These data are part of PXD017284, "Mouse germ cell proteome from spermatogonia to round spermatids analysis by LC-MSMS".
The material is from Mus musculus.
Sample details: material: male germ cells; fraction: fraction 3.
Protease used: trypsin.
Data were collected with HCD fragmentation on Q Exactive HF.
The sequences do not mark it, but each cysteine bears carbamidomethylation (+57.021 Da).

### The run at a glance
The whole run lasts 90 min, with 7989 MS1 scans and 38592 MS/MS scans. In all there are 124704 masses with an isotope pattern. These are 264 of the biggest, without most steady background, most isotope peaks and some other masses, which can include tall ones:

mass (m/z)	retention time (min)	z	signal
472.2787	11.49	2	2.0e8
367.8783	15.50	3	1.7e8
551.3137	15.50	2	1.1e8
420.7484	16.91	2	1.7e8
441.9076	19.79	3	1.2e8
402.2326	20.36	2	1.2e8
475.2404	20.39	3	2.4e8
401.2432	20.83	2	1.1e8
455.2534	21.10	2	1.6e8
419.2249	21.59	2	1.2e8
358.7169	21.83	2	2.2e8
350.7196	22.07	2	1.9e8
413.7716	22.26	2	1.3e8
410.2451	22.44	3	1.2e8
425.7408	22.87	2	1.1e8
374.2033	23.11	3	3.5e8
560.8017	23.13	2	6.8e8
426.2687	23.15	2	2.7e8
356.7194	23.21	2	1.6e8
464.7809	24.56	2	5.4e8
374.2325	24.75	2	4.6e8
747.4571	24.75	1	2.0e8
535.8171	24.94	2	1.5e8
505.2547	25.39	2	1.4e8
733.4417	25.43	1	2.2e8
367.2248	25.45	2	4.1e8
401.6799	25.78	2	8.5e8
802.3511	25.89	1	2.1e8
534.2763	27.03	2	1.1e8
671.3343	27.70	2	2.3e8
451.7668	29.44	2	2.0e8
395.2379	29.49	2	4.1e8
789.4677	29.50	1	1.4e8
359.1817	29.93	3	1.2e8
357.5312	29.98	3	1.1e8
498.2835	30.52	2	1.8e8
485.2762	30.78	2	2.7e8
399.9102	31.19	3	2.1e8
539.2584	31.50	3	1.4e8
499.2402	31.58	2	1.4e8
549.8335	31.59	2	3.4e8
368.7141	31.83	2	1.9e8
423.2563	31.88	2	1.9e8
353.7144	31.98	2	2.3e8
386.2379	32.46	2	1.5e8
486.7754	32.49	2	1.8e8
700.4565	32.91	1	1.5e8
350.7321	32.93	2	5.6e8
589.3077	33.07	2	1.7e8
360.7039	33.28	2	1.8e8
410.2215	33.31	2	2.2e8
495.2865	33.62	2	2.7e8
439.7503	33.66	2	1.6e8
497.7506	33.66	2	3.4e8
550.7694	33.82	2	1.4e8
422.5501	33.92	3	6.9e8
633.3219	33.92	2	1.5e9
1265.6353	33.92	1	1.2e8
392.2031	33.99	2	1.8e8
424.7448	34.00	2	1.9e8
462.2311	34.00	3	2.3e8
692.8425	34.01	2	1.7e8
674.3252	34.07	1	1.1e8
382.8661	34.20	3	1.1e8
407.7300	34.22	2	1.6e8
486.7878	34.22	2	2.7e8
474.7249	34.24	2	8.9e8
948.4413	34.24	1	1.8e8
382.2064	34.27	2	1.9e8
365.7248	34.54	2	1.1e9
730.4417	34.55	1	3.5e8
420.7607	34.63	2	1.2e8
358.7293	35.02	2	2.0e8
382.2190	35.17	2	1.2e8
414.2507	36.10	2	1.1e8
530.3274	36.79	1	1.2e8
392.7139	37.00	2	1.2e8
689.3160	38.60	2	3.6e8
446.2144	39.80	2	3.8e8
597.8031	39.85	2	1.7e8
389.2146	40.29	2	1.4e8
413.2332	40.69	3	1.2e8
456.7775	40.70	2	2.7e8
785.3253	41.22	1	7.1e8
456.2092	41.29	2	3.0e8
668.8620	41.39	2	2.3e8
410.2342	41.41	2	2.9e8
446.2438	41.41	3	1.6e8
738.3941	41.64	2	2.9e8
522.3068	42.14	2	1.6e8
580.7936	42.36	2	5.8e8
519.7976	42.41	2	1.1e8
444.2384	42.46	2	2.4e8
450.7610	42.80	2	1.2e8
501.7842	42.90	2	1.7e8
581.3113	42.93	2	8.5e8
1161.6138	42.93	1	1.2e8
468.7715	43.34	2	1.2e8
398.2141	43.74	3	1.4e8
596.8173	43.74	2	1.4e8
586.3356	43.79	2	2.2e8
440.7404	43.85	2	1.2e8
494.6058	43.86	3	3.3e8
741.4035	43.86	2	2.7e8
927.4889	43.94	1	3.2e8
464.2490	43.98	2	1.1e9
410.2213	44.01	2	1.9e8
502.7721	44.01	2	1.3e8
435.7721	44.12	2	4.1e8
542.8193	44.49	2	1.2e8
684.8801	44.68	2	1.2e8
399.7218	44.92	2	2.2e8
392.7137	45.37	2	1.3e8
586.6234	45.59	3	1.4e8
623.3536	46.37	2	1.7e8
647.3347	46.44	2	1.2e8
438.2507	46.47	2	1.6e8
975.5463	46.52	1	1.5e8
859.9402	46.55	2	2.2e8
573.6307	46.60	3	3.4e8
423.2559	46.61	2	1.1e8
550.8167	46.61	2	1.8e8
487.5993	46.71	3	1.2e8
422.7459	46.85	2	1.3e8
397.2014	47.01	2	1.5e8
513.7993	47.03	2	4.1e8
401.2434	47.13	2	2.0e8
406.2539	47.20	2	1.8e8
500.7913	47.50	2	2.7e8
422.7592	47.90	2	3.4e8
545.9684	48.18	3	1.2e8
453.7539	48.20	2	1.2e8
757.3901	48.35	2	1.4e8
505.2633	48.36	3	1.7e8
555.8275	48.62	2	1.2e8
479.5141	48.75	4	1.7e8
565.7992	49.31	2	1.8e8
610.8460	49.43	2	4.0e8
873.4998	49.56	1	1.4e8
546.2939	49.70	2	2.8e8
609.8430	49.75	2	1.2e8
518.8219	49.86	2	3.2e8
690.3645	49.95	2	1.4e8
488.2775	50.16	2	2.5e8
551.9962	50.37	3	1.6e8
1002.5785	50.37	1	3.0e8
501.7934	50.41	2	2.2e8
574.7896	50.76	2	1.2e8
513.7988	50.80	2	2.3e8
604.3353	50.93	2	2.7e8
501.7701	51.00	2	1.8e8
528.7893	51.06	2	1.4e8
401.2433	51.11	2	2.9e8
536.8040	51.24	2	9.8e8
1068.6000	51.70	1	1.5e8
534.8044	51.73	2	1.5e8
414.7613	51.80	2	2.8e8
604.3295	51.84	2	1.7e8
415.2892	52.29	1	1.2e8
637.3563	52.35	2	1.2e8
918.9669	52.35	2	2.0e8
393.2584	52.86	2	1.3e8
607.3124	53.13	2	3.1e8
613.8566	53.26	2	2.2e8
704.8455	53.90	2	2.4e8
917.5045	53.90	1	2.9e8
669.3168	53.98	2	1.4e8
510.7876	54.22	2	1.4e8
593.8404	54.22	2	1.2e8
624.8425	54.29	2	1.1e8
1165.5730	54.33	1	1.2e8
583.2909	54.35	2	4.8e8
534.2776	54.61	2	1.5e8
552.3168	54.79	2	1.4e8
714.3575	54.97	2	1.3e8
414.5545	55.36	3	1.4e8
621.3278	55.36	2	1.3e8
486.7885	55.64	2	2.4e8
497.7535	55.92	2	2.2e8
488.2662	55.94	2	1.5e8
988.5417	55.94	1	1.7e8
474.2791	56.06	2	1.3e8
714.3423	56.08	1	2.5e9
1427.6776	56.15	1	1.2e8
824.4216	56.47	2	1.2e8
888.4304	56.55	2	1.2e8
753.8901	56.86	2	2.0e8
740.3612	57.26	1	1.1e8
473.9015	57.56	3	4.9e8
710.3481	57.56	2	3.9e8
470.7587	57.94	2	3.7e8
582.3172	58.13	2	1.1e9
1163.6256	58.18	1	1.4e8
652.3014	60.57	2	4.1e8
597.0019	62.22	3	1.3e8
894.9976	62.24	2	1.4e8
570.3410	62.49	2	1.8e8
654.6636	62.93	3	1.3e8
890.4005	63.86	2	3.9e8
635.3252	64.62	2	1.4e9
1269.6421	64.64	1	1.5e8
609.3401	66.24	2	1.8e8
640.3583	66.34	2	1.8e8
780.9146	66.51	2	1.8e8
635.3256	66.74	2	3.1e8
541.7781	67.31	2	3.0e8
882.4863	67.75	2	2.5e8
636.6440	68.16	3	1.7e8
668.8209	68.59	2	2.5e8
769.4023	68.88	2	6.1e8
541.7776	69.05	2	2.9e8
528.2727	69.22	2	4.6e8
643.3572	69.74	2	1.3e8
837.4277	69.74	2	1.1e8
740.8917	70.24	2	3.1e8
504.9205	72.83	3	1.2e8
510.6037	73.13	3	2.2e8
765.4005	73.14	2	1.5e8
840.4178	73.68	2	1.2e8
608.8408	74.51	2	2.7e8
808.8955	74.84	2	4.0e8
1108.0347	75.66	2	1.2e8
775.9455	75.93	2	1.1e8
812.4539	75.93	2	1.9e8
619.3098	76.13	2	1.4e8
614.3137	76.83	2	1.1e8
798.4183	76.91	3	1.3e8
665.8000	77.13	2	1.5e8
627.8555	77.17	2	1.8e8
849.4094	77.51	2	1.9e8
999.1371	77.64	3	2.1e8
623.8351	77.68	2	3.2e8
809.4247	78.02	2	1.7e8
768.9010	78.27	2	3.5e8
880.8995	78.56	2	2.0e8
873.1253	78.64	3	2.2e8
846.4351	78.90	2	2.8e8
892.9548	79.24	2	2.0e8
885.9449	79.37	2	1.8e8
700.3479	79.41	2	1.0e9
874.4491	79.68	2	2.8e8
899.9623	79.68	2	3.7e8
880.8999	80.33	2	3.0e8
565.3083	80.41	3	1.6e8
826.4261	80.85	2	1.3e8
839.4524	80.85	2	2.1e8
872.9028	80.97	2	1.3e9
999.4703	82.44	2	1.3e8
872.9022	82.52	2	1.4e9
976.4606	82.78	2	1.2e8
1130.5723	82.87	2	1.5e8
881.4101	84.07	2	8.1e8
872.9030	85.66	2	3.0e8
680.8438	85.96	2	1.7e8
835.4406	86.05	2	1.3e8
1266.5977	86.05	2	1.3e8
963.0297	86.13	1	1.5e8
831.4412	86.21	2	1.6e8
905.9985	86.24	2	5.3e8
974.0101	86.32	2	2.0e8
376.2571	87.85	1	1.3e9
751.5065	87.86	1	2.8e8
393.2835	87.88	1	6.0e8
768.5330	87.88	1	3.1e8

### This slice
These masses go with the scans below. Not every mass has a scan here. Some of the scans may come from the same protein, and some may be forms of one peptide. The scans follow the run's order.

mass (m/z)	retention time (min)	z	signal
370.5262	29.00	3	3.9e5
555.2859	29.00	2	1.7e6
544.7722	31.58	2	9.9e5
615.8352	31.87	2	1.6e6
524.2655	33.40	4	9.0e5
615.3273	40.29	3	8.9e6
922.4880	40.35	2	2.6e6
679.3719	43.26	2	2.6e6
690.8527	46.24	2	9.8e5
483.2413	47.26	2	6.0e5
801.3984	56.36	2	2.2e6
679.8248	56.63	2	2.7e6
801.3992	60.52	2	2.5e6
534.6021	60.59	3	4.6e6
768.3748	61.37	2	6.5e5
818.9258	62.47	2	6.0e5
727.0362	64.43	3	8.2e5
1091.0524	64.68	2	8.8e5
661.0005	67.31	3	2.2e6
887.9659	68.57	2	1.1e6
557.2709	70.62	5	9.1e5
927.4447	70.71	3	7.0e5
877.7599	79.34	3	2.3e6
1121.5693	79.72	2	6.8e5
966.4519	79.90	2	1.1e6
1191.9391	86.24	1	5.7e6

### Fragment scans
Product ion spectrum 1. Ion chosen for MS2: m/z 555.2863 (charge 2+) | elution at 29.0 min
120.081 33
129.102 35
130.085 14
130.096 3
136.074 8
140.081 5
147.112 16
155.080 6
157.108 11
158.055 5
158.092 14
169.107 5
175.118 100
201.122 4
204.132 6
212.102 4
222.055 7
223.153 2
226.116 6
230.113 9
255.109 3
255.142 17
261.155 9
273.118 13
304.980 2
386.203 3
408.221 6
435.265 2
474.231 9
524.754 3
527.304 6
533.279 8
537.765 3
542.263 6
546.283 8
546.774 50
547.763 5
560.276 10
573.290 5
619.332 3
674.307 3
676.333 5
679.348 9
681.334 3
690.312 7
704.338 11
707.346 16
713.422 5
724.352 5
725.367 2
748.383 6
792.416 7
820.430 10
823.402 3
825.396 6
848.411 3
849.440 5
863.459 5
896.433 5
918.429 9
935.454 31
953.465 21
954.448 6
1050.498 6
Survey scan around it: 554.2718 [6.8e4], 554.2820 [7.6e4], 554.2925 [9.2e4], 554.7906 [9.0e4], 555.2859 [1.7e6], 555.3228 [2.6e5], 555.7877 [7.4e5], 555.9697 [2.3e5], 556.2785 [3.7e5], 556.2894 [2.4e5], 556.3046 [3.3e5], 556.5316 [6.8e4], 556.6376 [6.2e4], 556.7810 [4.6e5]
Peptide call: RGATSSFLDR
ID confidence: very strong
Fragment ions:
175.12 → y1 +R
724.35 → y6
825.40 → y7 +T
896.43 → y8 +A
953.47 → y9 +G
560.28 → b6
707.35 → b7 +F
820.43 → b8 +L
935.45 → b9 +D
157.11 → y1-H2O
158.09 → y1-NH3
273.12 → y2-NH3
386.20 → y3-NH3
533.28 → y4-NH3
542.26 → b6-H2O
690.31 → b7-NH3
918.43 → b9-NH3
679.35 → a7
546.28 → parent-H2O^2+
546.77 → parent-NH3^2+
212.10 → internal GAT-H2O
230.11 → internal GAT
120.08 → imm. F

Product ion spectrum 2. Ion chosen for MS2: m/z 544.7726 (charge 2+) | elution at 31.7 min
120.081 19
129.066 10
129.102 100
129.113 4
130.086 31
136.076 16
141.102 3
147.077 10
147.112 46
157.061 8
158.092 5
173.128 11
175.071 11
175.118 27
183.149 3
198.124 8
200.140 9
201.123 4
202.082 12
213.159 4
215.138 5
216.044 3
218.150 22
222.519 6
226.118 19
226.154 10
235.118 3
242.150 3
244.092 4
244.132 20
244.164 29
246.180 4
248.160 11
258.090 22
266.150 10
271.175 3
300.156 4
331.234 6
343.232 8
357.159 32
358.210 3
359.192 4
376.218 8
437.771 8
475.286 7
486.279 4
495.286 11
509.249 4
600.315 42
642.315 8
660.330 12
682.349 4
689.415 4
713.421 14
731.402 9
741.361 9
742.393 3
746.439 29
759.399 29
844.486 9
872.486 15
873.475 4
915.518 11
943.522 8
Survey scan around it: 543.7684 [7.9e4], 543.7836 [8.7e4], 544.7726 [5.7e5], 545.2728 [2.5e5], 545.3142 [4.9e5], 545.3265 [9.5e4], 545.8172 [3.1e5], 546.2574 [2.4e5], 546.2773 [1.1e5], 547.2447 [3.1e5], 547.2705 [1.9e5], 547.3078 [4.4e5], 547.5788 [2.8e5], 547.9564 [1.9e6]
Peptide call: SSSNIPCVPK
ID confidence: moderate
Fragment ions:
147.11 → y1 +K
244.16 → y2 +P
343.23 → y3 +V
600.32 → y5 +PC
175.07 → b2 +SS
129.10 → y1-H2O
130.09 → y1-NH3
226.15 → y2-H2O
157.06 → b2-H2O
244.09 → b3-H2O
147.08 → a2
357.16 → internal PCV

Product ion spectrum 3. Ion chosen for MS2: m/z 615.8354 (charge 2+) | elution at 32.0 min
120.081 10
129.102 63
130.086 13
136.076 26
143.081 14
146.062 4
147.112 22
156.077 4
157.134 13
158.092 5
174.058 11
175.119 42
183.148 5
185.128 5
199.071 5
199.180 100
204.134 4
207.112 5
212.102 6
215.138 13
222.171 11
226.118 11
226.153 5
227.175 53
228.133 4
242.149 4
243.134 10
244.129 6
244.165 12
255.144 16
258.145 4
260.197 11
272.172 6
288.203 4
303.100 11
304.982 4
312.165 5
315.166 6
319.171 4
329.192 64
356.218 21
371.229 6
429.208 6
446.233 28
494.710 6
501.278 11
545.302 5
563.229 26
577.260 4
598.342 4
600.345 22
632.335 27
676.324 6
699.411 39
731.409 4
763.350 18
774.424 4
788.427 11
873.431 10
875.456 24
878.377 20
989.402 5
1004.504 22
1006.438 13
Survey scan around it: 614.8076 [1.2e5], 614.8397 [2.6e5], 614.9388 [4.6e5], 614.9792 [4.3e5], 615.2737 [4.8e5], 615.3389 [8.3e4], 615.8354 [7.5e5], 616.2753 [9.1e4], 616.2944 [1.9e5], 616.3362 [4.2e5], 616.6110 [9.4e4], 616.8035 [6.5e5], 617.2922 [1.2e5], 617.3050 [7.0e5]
Peptide call: LLESGVSVNQGK
ID confidence: very strong
Fragment ions:
147.11 → y1 +K
204.13 → y2 +G
446.23 → y4 +NQ
545.30 → y5 +V
632.34 → y6 +S
731.41 → y7 +V
788.43 → y8 +G
875.46 → y9 +S
1004.50 → y10 +E
227.18 → b2 +LL
356.22 → b3 +E
129.10 → y1-H2O
130.09 → y1-NH3
315.17 → y3-NH3
429.21 → y4-NH3
199.18 → a2
226.12 → internal SGV-H2O
244.13 → internal SGV

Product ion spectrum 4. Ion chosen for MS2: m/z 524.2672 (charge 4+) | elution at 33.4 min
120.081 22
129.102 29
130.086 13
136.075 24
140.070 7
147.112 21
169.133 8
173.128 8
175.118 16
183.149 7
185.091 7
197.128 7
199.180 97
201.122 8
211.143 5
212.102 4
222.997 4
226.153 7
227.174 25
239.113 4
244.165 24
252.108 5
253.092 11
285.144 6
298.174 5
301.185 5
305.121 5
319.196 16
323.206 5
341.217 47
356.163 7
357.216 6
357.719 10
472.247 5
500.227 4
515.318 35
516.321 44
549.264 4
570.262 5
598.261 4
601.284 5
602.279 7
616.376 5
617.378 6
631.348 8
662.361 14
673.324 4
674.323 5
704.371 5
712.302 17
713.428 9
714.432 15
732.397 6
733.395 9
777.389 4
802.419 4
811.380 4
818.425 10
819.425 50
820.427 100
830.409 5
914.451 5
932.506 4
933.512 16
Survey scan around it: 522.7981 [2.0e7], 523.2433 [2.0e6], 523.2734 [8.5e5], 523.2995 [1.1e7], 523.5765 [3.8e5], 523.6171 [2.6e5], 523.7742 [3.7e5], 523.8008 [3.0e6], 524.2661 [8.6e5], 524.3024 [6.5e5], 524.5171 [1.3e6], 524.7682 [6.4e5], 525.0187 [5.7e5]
Peptide call: QTFTHNPLLQHDPSHPPK
ID confidence: strong
Fragment ions:
147.11 → y1 +K
244.17 → y2 +P
341.22 → y3 +P
662.36 → y6 +PSH
777.39 → y7 +D
914.45 → y8 +H
129.10 → y1-H2O
130.09 → y1-NH3
226.15 → y2-H2O
323.21 → y3-H2O
212.10 → b2-H2O
598.26 → b5-NH3
712.30 → b6-NH3
356.16 → b6-H2O^2+
500.23 → internal FTHN
704.37 → internal PLLQHD
120.08 → imm. F

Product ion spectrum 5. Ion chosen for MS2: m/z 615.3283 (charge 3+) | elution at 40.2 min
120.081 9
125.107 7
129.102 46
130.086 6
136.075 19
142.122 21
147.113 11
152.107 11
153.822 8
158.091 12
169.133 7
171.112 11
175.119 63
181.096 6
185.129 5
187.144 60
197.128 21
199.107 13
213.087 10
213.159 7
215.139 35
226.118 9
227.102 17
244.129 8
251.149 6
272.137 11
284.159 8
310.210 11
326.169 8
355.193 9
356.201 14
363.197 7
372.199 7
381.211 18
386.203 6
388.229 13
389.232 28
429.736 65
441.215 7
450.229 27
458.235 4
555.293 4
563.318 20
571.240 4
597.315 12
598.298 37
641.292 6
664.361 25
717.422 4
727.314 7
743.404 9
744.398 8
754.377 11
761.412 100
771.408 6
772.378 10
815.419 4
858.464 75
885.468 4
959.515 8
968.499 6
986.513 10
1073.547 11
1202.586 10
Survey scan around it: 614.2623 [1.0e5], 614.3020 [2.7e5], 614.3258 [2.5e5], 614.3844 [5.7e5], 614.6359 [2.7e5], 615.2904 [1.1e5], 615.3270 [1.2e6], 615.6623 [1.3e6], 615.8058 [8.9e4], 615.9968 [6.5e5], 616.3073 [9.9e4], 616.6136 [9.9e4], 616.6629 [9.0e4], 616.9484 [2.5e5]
Peptide call: LTLADKENTPPTLSSTR
ID confidence: very strong
Fragment ions:
175.12 → y1 +R
363.20 → y3 +ST
450.23 → y4 +S
563.32 → y5 +L
664.36 → y6 +T
761.41 → y7 +P
381.21 → y7^2+
858.46 → y8 +P
429.74 → y8^2+
959.52 → y9 +T
1073.55 → y10 +N
1202.59 → y11 +E
815.42 → y15^2+
215.14 → b2 +LT
885.47 → b8
986.51 → b9 +T
158.09 → y1-NH3
743.40 → y7-H2O
197.13 → b2-H2O
310.21 → b3-H2O
968.50 → b9-H2O
187.14 → a2
171.11 → internal TP-CO
181.10 → internal TP-H2O
185.13 → internal LA
199.11 → internal TP
244.13 → internal DK

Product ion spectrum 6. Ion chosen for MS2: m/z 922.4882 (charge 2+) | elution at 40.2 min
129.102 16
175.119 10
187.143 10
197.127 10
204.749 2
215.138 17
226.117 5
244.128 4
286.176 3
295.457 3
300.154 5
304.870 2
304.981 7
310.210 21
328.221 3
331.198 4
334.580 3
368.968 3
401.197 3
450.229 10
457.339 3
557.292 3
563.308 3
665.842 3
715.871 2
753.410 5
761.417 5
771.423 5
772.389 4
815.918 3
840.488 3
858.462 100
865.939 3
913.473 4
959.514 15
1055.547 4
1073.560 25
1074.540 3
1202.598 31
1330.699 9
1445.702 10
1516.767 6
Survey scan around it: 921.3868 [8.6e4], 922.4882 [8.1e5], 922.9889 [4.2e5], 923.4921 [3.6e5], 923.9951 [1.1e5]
Same neutral mass as scan 5, in a different charge state and at about the same time. The peaks in common include that scan's y1, y4, y5, y7, y8, y9, y10 and y11.
Peptide call: LTLADKENTPPTLSSTR
ID confidence: very strong
Fragment ions:
175.12 → y1 +R
450.23 → y4 +SST
563.31 → y5 +L
761.42 → y7 +PT
858.46 → y8 +P
959.51 → y9 +T
1073.56 → y10 +N
1202.60 → y11 +E
1330.70 → y12 +K
665.84 → y12^2+
1445.70 → y13 +D
1516.77 → y14 +A
865.94 → y16^2+ +TL
215.14 → b2 +LT
328.22 → b3 +L
771.42 → b7
1055.55 → y10-H2O
197.13 → b2-H2O
310.21 → b3-H2O
753.41 → b7-H2O
187.14 → a2
913.47 → parent-H2O^2+
244.13 → internal DK
286.18 → internal TLA
300.15 → internal LAD

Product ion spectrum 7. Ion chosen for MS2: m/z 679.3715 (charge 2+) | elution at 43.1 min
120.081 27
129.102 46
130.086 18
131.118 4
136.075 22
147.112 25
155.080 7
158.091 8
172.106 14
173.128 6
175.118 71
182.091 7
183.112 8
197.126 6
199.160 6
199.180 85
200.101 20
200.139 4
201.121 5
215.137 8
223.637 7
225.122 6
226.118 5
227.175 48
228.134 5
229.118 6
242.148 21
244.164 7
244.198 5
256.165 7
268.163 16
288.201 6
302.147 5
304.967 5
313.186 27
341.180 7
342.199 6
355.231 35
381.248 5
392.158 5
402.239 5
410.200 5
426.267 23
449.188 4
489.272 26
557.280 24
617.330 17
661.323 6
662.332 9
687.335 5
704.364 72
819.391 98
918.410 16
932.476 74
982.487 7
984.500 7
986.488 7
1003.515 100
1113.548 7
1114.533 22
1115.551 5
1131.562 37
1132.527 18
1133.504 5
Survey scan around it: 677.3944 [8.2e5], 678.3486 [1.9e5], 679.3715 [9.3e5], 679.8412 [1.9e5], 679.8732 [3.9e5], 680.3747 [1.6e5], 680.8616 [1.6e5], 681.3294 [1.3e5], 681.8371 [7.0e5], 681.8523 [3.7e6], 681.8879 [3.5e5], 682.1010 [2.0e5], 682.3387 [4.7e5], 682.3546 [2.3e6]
Peptide call: LLQAIDSQSNIR
ID confidence: very strong
Fragment ions:
175.12 → y1 +R
288.20 → y2 +I
402.24 → y3 +N
489.27 → y4 +S
617.33 → y5 +Q
704.36 → y6 +S
819.39 → y7 +D
410.20 → y7^2+
932.48 → y8 +I
1003.52 → y9 +A
1131.56 → y10 +Q
227.18 → b2 +LL
355.23 → b3 +Q
426.27 → b4 +A
158.09 → y1-NH3
687.34 → y6-NH3
986.49 → y9-NH3
1113.55 → y10-H2O
1114.53 → y10-NH3
557.28 → y10-H2O^2+
199.18 → a2
172.11 → internal QA-CO
200.10 → internal QA
200.14 → internal NI-CO
201.12 → internal ID-CO
228.13 → internal NI
229.12 → internal ID
242.15 → internal LQ
313.19 → internal LQA

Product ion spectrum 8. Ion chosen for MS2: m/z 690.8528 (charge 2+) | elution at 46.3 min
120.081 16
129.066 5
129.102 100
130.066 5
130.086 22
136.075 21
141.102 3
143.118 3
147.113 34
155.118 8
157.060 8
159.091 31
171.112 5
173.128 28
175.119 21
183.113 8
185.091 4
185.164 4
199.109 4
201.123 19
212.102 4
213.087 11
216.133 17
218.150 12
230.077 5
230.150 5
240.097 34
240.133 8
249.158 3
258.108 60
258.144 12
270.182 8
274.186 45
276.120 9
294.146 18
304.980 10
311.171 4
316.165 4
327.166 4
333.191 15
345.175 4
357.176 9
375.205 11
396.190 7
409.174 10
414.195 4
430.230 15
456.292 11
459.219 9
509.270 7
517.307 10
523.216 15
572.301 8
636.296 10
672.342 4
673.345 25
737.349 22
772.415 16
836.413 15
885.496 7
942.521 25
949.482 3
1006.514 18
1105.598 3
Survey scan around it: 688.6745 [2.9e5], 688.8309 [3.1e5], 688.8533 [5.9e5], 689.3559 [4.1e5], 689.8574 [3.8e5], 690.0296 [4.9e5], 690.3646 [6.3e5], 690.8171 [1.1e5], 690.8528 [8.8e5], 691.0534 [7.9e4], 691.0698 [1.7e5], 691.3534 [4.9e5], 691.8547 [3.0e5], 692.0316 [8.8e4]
Peptide call: SSTVGLVTLNDM(ox)K
ID confidence: very strong
Fragment ions:
147.11 → y1 +K
294.15 → y2 +M(ox)
409.17 → y3 +D
523.22 → y4 +N
636.30 → y5 +L
737.35 → y6 +T
836.41 → y7 +V
1006.51 → y9 +GL
1105.60 → y10 +V
276.12 → b3 +SST
129.10 → y1-H2O
130.09 → y1-NH3
230.15 → y2-CH4SO
345.18 → y3-CH4SO
459.22 → y4-CH4SO
572.30 → y5-CH4SO
673.35 → y6-CH4SO
772.42 → y7-CH4SO
885.50 → y8-CH4SO
942.52 → y9-CH4SO
157.06 → b2-H2O
258.11 → b3-H2O
357.18 → b4-H2O
414.20 → b5-H2O
240.13 → internal TVG-H2O
258.14 → internal TVG
270.18 → internal VGL

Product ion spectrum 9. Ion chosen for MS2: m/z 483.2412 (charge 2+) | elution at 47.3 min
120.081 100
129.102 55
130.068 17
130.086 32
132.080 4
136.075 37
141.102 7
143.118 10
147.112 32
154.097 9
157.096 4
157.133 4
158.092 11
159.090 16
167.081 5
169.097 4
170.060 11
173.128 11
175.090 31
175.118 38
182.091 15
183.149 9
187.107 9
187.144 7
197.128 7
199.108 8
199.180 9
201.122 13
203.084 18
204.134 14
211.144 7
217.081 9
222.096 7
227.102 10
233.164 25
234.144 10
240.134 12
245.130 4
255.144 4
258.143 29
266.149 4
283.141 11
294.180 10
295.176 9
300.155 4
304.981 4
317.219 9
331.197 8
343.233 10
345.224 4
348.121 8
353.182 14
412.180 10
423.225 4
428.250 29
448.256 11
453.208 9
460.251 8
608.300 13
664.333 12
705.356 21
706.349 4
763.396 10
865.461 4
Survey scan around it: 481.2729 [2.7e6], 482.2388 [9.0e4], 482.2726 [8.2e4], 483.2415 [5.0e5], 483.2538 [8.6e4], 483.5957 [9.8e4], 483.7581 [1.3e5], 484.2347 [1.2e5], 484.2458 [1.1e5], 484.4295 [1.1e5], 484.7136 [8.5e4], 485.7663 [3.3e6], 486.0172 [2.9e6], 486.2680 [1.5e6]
Peptide call: MAVSEMLGK
ID confidence: very strong
Fragment ions:
147.11 → y1 +K
204.13 → y2 +G
317.22 → y3 +L
448.26 → y4 +M
664.33 → y6 +SE
763.40 → y7 +V
203.08 → b2 +MA
129.10 → y1-H2O
130.09 → y1-NH3
187.11 → y2-NH3
175.09 → a2

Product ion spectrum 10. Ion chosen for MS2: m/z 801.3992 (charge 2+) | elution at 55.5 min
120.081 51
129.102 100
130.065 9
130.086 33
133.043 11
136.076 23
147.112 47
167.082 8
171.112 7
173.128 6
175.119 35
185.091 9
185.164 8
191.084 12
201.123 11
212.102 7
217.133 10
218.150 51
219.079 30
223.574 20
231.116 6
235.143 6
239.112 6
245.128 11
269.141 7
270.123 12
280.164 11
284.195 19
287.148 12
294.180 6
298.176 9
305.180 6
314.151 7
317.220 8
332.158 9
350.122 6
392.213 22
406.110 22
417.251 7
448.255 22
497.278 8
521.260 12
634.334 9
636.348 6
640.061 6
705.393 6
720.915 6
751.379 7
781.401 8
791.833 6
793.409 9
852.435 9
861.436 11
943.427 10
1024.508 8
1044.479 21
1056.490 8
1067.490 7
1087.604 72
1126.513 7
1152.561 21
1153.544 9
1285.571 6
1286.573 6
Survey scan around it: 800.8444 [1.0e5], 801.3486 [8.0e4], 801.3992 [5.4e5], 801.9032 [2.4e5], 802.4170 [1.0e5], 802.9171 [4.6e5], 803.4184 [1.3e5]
Peptide call: FPSLLTHNEN(deam)MVAK
ID confidence: weak
Other possibilities: FPSLLTHN(deam)ENMVAK - weak
Too few site-determining ions to place the modification firmly.
Fragment ions (first sequence):
147.11 → y1 +K
218.15 → y2 +A
317.22 → y3 +V
448.26 → y4 +M
943.43 → y8
1044.48 → y9 +T
245.13 → b2 +FP
332.16 → b3 +S
1285.57 → b11
129.10 → y1-H2O
130.09 → y1-NH3
201.12 → y2-NH3
314.15 → b3-H2O
217.13 → a2
280.16 → internal PSL-H2O
298.18 → internal PSL
120.08 → imm. F
1286.57 → b11 isotope

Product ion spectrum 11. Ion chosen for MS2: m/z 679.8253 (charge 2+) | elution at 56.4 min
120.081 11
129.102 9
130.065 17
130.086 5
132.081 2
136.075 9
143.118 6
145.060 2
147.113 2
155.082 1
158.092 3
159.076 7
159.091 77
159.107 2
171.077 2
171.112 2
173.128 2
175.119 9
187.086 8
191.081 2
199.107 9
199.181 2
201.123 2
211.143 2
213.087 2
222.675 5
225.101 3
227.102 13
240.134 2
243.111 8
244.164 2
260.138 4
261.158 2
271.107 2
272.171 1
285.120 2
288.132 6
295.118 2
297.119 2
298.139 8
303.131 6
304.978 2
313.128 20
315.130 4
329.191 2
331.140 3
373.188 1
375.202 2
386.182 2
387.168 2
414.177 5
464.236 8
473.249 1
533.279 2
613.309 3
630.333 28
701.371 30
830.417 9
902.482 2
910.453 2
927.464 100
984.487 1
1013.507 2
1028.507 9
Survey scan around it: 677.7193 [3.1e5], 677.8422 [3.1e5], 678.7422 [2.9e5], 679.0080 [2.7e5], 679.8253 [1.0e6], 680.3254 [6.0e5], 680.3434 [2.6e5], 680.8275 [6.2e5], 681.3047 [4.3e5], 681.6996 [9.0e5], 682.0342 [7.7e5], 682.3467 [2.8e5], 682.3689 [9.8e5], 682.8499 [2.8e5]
Peptide call: GSWTPEAPGFGPR
ID confidence: very strong
Fragment ions:
175.12 → y1 +R
272.17 → y2 +P
329.19 → y3 +G
533.28 → y5 +GF
630.33 → y6 +P
701.37 → y7 +A
830.42 → y8 +E
927.46 → y9 +P
464.24 → y9^2+
1028.51 → y10 +T
145.06 → b2 +GS
331.14 → b3 +W
158.09 → y1-NH3
613.31 → y6-NH3
313.13 → b3-H2O
414.18 → b4-H2O
155.08 → internal PG
171.11 → internal TP-CO
199.11 → internal TP
227.10 → internal PE
260.14 → internal WT-CO
288.13 → internal WT
298.14 → internal PEA
373.19 → internal APGF
120.08 → imm. F
159.09 → imm. W

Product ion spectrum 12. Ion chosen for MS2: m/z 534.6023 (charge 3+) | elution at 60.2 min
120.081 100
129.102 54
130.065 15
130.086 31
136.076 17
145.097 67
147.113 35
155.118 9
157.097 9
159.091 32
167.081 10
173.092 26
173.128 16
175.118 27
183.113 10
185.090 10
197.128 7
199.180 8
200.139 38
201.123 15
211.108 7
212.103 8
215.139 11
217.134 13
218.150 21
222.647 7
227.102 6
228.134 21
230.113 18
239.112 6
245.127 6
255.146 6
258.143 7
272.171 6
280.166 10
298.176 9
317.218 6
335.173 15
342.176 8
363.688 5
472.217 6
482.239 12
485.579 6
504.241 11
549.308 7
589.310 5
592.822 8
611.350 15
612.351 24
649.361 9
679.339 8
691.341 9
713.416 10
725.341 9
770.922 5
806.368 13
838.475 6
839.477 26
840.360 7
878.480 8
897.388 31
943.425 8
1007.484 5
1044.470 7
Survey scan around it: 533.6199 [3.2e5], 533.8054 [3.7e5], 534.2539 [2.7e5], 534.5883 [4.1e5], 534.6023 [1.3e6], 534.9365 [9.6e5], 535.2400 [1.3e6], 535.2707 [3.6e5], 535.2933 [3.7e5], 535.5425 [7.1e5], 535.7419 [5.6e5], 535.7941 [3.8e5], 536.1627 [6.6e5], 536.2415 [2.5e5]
Peptide call: FPSLLTHN(deam)ENMVAK
ID confidence: strong
Fragment ions:
147.11 → y1 +K
218.15 → y2 +A
317.22 → y3 +V
691.34 → y6 +ENM
806.37 → y7 +N(deam)
943.43 → y8 +H
472.22 → y8^2+
1044.47 → y9 +T
679.34 → y12^2+ +SLL
485.58 → y13^3+ +P
245.13 → b2 +FP
129.10 → y1-H2O
130.09 → y1-NH3
200.14 → y2-H2O
201.12 → y2-NH3
217.13 → a2
280.17 → internal PSL-H2O
298.18 → internal PSL
649.36 → internal PSLLTH
120.08 → imm. F

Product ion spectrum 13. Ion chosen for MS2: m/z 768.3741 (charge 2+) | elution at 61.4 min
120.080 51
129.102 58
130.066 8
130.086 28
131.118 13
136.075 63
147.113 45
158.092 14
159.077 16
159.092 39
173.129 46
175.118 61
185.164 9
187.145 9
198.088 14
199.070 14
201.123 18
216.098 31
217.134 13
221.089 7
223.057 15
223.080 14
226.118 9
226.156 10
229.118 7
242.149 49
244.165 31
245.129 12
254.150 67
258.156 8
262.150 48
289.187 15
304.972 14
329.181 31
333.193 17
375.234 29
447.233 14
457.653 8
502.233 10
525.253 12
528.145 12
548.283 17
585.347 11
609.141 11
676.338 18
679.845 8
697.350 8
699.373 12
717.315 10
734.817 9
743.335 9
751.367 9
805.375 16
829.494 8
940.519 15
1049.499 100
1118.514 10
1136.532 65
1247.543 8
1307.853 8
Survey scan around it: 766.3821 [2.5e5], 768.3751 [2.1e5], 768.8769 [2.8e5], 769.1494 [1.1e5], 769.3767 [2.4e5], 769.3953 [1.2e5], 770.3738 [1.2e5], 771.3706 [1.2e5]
Peptide call: ASLQSPFEQTNWK
ID confidence: very strong
Fragment ions:
147.11 → y1 +K
333.19 → y2 +W
447.23 → y3 +N
548.28 → y4 +T
676.34 → y5 +Q
805.38 → y6 +E
1049.50 → y8 +PF
525.25 → y8^2+
1136.53 → y9 +S
159.08 → b2 +AS
129.10 → y1-H2O
130.09 → y1-NH3
1118.51 → y9-H2O
254.15 → b3-H2O
244.17 → a3
173.13 → internal SL-CO
198.09 → internal QS-H2O
201.12 → internal SL
216.10 → internal QS
217.13 → internal PF-CO
242.15 → internal LQ
245.13 → internal PF
329.18 → internal SLQ
717.32 → internal PFEQTN
120.08 → imm. F
159.09 → imm. W

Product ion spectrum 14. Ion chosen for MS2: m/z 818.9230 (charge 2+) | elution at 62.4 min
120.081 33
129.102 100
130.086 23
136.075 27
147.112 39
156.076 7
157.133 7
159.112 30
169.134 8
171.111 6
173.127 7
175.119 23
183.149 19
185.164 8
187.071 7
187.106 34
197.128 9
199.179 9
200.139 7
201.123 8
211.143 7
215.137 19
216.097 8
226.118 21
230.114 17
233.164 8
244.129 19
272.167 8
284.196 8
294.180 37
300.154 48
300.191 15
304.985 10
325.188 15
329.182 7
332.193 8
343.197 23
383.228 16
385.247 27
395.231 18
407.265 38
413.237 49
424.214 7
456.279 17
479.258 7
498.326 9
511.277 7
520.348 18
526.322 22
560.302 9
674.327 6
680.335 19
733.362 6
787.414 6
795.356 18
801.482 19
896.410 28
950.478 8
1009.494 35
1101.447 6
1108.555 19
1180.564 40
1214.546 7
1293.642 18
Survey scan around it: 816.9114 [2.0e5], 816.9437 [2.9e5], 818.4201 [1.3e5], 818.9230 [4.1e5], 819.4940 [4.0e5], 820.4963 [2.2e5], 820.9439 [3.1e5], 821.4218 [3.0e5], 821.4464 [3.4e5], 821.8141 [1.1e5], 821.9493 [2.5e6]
Peptide call: SVLTQVLTN(deam)QQNYK
ID confidence: very strong
Fragment ions:
147.11 → y1 +K
424.21 → y3 +NY
680.34 → y5 +QQ
795.36 → y6 +N(deam)
896.41 → y7 +T
1009.49 → y8 +L
1108.56 → y9 +V
187.11 → b2 +SV
300.19 → b3 +L
129.10 → y1-H2O
130.09 → y1-NH3
383.23 → b4-H2O
159.11 → a2
325.19 → internal LTQ-H2O
329.18 → internal TQV
343.20 → internal LTQ
136.08 → imm. Y

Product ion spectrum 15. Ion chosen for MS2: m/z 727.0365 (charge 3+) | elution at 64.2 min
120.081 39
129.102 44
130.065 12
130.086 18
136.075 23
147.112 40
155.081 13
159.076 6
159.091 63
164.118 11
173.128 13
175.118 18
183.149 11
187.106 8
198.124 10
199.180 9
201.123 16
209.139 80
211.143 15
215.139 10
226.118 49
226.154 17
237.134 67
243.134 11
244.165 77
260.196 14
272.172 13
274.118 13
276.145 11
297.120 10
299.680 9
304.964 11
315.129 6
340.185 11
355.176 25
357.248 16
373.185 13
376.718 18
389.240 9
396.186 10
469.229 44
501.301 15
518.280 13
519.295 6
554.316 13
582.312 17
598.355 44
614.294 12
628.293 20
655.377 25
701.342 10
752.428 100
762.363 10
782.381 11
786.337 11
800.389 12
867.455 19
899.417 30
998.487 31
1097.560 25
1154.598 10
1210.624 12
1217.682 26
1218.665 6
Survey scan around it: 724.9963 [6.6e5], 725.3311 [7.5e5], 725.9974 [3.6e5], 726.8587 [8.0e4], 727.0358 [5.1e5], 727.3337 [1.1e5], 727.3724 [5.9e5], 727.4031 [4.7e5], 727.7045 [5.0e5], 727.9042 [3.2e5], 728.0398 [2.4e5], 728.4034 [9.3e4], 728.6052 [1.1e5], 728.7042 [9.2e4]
Peptide call: VSWLEGQPQSTVDPGPPGLSK
ID confidence: very strong
Fragment ions:
147.11 → y1 +K
501.30 → y5
598.36 → y6 +P
299.68 → y6^2+
655.38 → y7 +G
752.43 → y8 +P
376.72 → y8^2+
867.46 → y9 +D
1154.60 → y12 +STV
187.11 → b2 +VS
373.19 → b3 +W
800.39 → b7
129.10 → y1-H2O
130.09 → y1-NH3
355.18 → b3-H2O
782.38 → b7-H2O
297.12 → internal EGQ-H2O
315.13 → internal EGQ
519.30 → internal PGPPGL
628.29 → internal PQSTVD
159.09 → imm. W

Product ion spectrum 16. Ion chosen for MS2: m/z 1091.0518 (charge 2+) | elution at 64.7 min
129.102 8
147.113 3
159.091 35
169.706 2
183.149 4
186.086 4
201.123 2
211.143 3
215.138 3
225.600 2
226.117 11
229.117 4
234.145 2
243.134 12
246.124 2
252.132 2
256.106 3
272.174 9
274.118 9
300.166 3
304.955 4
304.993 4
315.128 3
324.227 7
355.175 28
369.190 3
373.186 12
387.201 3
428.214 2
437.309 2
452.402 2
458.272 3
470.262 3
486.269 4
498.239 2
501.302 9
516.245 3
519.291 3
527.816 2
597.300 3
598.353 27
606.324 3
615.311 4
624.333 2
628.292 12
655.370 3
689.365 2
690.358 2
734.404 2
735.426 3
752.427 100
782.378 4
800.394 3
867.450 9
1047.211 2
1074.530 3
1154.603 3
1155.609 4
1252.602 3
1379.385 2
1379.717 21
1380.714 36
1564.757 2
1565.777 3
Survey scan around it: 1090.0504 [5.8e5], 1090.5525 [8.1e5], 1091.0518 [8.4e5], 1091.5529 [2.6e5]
Peptide call: VSWLEGQPQSTVDPGPPGLSK with an M+2 precursor
ID confidence: very strong
Fragment ions:
147.11 → y1 +K
234.15 → y2 +S
501.30 → y5 +PGL
598.35 → y6 +P
655.37 → y7 +G
752.43 → y8 +P
867.45 → y9 +D
1154.60 → y12 +STV
1379.72 → y14 +PQ
690.36 → y14^2+
373.19 → b3 +VSW
486.27 → b4 +L
615.31 → b5 +E
800.39 → b7 +GQ
129.10 → y1-H2O
355.18 → b3-H2O
597.30 → b5-H2O
782.38 → b7-H2O
458.27 → a4
186.09 → internal GQ
201.12 → internal TV
215.14 → internal LE-CO
226.12 → internal QP
243.13 → internal LE
246.12 → internal SW-CO
252.13 → internal PGP
256.11 → internal SW-H2O
274.12 → internal SW
315.13 → internal EGQ
369.19 → internal SWL-H2O
387.20 → internal SWL
428.21 → internal LEGQ
516.25 → internal SWLE
519.29 → internal PGPPGL
628.29 → internal PQSTVD
159.09 → imm. W
1155.61 → y12 isotope
1380.71 → y14 isotope

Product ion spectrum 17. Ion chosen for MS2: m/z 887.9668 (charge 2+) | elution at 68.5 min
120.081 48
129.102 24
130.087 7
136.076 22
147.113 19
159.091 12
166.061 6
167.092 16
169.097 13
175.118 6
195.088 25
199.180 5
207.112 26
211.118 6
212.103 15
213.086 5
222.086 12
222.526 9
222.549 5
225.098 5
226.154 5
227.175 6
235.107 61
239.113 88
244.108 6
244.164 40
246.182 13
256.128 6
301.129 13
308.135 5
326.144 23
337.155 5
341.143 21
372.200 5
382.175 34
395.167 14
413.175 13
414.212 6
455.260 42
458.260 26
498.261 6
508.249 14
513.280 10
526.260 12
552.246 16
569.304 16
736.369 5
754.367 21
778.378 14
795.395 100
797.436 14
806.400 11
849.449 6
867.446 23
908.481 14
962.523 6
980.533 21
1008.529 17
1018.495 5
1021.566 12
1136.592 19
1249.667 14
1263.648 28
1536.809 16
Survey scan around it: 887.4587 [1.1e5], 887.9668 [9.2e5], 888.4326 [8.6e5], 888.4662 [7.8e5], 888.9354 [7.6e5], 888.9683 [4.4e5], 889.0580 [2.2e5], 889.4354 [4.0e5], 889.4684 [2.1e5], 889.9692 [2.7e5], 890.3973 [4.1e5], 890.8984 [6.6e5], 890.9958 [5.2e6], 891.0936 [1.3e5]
Peptide call: THSSLLDLIPENPNPK
ID confidence: very strong
Fragment ions:
147.11 → y1 +K
244.16 → y2 +P
455.26 → y4 +PN
569.30 → y5 +N
795.40 → y7 +PE
908.48 → y8 +I
1021.57 → y9 +L
1136.59 → y10 +D
1249.67 → y11 +L
1536.81 → y14 +SSL
239.11 → b2 +TH
326.14 → b3 +S
413.18 → b4 +S
526.26 → b5 +L
754.37 → b7 +LD
867.45 → b8 +L
980.53 → b9 +I
129.10 → y1-H2O
130.09 → y1-NH3
226.15 → y2-H2O
778.38 → y7-NH3
308.14 → b3-H2O
395.17 → b4-H2O
508.25 → b5-H2O
736.37 → b7-H2O
849.45 → b8-H2O
962.52 → b9-H2O
806.40 → b15-NH3^2+
211.12 → a2
498.26 → a5
199.18 → internal LL-CO
212.10 → internal NP
225.10 → internal HS
227.18 → internal LL
341.14 → internal PEN

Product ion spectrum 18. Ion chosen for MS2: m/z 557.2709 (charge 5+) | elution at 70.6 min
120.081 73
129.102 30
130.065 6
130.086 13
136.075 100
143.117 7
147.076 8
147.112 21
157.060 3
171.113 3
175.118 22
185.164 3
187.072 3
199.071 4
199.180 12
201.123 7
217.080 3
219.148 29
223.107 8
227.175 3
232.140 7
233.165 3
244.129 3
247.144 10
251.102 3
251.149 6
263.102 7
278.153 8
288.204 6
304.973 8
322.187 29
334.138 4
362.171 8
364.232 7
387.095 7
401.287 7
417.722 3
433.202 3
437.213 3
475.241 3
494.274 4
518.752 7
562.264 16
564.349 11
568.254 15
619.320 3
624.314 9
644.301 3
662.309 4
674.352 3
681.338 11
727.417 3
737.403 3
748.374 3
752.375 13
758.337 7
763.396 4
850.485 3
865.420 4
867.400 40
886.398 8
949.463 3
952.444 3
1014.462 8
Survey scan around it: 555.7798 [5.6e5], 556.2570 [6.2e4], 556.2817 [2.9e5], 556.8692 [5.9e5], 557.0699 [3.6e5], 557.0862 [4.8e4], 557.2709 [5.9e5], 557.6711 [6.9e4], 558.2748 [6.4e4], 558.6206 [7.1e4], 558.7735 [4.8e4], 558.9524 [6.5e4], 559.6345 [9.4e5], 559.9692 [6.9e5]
Peptide call: LLHEMLLHYSQEYSSDADKELMK with an M+2 precursor
ID confidence: very strong
Fragment ions:
147.11 → y1 +K
278.15 → y2 +M
763.40 → y6
417.72 → y7^2+ +A
949.46 → y8 +D
475.24 → y8^2+
518.75 → y9^2+ +S
562.26 → y10^2+ +S
227.18 → b2 +LL
364.23 → b3 +H
247.14 → b4^2+ +E
624.31 → b5 +M
737.40 → b6 +L
850.49 → b7 +L
494.27 → b8^2+ +H
619.32 → b10^2+ +YS
129.10 → y1-H2O
130.09 → y1-NH3
674.35 → b11-H2O^2+
199.18 → a2
136.08 → imm. Y

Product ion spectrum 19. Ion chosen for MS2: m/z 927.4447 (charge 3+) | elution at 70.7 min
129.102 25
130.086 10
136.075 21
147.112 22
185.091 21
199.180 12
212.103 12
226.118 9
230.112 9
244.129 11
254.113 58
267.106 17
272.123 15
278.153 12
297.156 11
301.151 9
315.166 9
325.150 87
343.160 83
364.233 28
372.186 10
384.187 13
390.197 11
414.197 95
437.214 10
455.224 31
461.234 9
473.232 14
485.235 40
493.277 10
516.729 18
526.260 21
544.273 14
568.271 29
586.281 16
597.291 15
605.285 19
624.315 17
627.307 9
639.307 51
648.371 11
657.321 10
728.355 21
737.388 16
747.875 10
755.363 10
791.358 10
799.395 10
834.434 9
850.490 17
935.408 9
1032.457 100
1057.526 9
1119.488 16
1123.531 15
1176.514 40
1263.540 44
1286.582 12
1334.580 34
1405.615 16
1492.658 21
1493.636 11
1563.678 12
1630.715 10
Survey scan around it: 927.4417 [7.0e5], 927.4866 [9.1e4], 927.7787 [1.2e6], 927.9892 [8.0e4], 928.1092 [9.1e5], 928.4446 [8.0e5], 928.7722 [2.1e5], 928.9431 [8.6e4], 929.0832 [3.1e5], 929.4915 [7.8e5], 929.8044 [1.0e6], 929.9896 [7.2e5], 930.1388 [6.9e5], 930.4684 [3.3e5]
Peptide call: LLHEMLLHYSQEYSSDADKELMK
ID confidence: very strong
Fragment ions:
147.11 → y1 +K
278.15 → y2 +M
648.37 → y5 +KEL
834.43 → y7 +AD
1123.53 → y10 +SSD
1286.58 → y11 +Y
1630.72 → y14 +SQE
364.23 → b3 +LLH
493.28 → b4 +E
624.32 → b5 +M
737.39 → b6 +L
850.49 → b7 +L
747.88 → b12^2+
129.10 → y1-H2O
130.09 → y1-NH3
199.18 → a2
136.08 → imm. Y

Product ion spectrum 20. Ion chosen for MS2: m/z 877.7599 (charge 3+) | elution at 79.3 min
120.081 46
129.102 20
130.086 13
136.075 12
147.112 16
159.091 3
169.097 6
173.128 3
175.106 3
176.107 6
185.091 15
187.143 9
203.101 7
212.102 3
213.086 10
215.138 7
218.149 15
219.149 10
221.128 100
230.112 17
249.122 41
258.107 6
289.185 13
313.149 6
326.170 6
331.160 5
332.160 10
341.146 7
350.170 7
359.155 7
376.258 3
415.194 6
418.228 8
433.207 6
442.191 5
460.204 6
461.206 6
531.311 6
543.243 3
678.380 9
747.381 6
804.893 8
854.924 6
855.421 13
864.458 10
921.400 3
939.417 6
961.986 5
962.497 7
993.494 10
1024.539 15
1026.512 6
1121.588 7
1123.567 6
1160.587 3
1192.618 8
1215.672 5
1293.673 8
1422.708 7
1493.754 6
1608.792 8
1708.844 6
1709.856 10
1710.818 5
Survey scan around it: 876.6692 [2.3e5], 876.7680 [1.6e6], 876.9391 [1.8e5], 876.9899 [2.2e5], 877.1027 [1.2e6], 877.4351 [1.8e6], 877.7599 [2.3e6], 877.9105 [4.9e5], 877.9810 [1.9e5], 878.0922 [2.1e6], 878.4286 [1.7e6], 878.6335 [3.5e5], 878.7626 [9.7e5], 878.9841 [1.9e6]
Peptide call: TFTTQETITN(deam)AETAKEWFLEAAK
ID confidence: strong
Fragment ions:
147.11 → y1 +K
218.15 → y2 +A
289.19 → y3 +A
418.23 → y4 +E
531.31 → y5 +L
678.38 → y6 +F
864.46 → y7 +W
993.49 → y8 +E
1121.59 → y9 +K
1192.62 → y10 +A
1293.67 → y11 +T
1422.71 → y12 +E
1493.75 → y13 +A
747.38 → y13^2+
1608.79 → y14 +N(deam)
804.89 → y14^2+
855.42 → y15^2+ +T
962.50 → y17^2+ +TI
249.12 → b2 +TF
350.17 → b3 +T
129.10 → y1-H2O
130.09 → y1-NH3
332.16 → b3-H2O
433.21 → b4-H2O
221.13 → a2
175.11 → internal TT-CO
185.09 → internal TT-H2O
187.14 → internal TI-CO
203.10 → internal TT
212.10 → internal TQ-H2O
215.14 → internal TI
230.11 → internal TQ
258.11 → internal QE
313.15 → internal TTQ-H2O
331.16 → internal TTQ
341.15 → internal TQE-H2O
359.16 → internal TQE
460.20 → internal TTQE
120.08 → imm. F
159.09 → imm. W

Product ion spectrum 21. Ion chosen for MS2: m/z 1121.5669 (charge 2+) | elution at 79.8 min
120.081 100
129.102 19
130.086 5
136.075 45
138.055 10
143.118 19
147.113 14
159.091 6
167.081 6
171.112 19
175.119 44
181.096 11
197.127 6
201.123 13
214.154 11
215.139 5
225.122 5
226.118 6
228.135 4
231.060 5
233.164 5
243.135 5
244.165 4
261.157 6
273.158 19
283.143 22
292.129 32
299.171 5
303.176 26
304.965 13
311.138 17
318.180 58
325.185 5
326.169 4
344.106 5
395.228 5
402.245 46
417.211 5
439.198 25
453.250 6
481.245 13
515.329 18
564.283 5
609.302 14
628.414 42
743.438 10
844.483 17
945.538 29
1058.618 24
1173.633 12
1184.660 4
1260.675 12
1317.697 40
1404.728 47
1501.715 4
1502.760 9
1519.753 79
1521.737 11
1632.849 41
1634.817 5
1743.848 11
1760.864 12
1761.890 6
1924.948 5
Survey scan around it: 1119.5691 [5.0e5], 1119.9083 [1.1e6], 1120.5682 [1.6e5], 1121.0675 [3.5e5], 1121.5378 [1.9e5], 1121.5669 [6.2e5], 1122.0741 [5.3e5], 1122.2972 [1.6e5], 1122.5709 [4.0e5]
Peptide call: GIFYQIDSGSDLTTDLIVQR with an M+1 precursor
ID confidence: very strong
Fragment ions:
175.12 → y1 +R
303.18 → y2 +Q
402.25 → y3 +V
515.33 → y4 +I
628.41 → y5 +L
743.44 → y6 +D
844.48 → y7 +T
945.54 → y8 +T
1058.62 → y9 +L
1260.68 → y11 +SD
1317.70 → y12 +G
1404.73 → y13 +S
1519.75 → y14 +D
1632.85 → y15 +I
171.11 → b2 +GI
318.18 → b3 +F
481.25 → b4 +Y
609.30 → b5 +Q
143.12 → a2
453.25 → a4
197.13 → internal LT-H2O
215.14 → internal LT
228.14 → internal VQ
233.16 → internal IF-CO
261.16 → internal IF
283.14 → internal FY-CO
292.13 → internal YQ
311.14 → internal FY
439.20 → internal FYQ
120.08 → imm. F
136.08 → imm. Y

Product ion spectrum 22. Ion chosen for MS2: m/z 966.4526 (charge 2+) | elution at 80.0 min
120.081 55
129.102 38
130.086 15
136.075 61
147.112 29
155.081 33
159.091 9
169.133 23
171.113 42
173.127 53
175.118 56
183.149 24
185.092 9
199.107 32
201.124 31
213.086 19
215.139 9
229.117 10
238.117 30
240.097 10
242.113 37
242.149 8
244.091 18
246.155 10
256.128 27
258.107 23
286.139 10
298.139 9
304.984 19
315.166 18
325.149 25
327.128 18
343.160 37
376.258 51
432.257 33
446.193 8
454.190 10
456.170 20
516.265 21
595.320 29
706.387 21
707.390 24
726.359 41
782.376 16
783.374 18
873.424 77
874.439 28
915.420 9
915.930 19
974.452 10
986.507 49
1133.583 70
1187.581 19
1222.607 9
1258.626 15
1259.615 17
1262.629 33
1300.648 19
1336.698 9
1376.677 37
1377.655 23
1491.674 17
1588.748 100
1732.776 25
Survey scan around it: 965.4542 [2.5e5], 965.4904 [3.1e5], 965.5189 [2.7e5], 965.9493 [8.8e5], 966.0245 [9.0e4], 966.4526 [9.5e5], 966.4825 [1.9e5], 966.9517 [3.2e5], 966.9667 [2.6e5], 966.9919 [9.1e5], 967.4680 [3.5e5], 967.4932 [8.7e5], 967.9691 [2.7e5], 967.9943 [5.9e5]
Peptide call: TPGSPDNEFLFMYSVAR with an M+1 precursor
ID confidence: very strong
Fragment ions:
175.12 → y1 +R
246.16 → y2 +A
432.26 → y4 +SV
595.32 → y5 +Y
726.36 → y6 +M
873.42 → y7 +F
986.51 → y8 +L
1133.58 → y9 +F
1262.63 → y10 +E
1376.68 → y11 +N
1491.67 → y12 +D
1588.75 → y13 +P
1732.78 → y15 +GS
915.42 → y16^2+ +P
199.11 → b2 +TP
256.13 → b3 +G
343.16 → b4 +S
238.12 → b3-H2O
325.15 → b4-H2O
171.11 → a2
315.17 → a4
155.08 → internal PG
185.09 → internal SP
213.09 → internal PD
242.11 → internal PGS
244.09 → internal NE
327.13 → internal PDN
454.19 → internal PGSPD
456.17 → internal PDNE
120.08 → imm. F
136.08 → imm. Y

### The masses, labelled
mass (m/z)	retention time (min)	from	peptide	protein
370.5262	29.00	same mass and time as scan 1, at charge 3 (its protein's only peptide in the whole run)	RGATSSFLDR	Hmces (rests on one peptide)
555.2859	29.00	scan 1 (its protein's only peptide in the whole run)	RGATSSFLDR	Hmces (rests on one peptide)
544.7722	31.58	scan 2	SSSNIPCVPK (uncertain)	Ubr3, if the peptide is right
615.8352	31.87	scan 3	LLESGVSVNQGK	Asb9
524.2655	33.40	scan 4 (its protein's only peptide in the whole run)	QTFTHNPLLQHDPSHPPK	Oxa1l (rests on one peptide)
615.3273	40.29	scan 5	LTLADKENTPPTLSSTR	Rrm2
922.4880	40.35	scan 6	LTLADKENTPPTLSSTR	Rrm2
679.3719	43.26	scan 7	LLQAIDSQSNIR	Med26
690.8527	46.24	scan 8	SSTVGLVTLNDM(ox)K	Fam50a (or a close relative)
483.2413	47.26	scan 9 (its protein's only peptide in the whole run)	MAVSEMLGK	Cep295 (rests on one peptide)
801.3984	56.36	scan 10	FPSLLTHNEN(deam)MVAK (site uncertain)	Rpl10a
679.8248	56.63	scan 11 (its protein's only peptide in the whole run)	GSWTPEAPGFGPR	Atg14 (rests on one peptide)
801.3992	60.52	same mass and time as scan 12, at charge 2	FPSLLTHN(deam)ENMVAK	Rpl10a
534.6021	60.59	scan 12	FPSLLTHN(deam)ENMVAK	Rpl10a
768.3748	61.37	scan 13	ASLQSPFEQTNWK	Med26
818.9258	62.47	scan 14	SVLTQVLTN(deam)QQNYK	Ubr3
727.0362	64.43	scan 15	VSWLEGQPQSTVDPGPPGLSK	Dnajc17
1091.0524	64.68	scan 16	VSWLEGQPQSTVDPGPPGLSK with an M+2 precursor	Dnajc17
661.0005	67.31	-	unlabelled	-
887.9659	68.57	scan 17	THSSLLDLIPENPNPK	Ubr3
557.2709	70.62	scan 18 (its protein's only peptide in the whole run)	LLHEMLLHYSQEYSSDADKELMK with an M+2 precursor	Gga3 (rests on one peptide)
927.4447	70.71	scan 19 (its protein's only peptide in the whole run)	LLHEMLLHYSQEYSSDADKELMK	Gga3 (rests on one peptide)
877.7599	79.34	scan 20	TFTTQETITN(deam)AETAKEWFLEAAK	Gpi
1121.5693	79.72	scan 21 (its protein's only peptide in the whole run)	GIFYQIDSGSDLTTDLIVQR with an M+1 precursor	Pcyt2 (rests on one peptide)
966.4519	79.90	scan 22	TPGSPDNEFLFMYSVAR with an M+1 precursor	Ubr3
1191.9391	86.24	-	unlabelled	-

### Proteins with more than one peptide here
- Scans 7 and 13: 2 peptides of Mediator of RNA polymerase II transcription subunit 26 (Med26, Q7TN02). These scans cover residues 15-26 and 454-466 of its 588 residues.
- Scans 14, 17 and 22: 3 peptides of E3 ubiquitin-protein ligase UBR3 (Ubr3, Q5U430). These scans cover residues 264-277, 801-816 and 1440-1456 of its 1889 residues. Scan 2 may belong here too.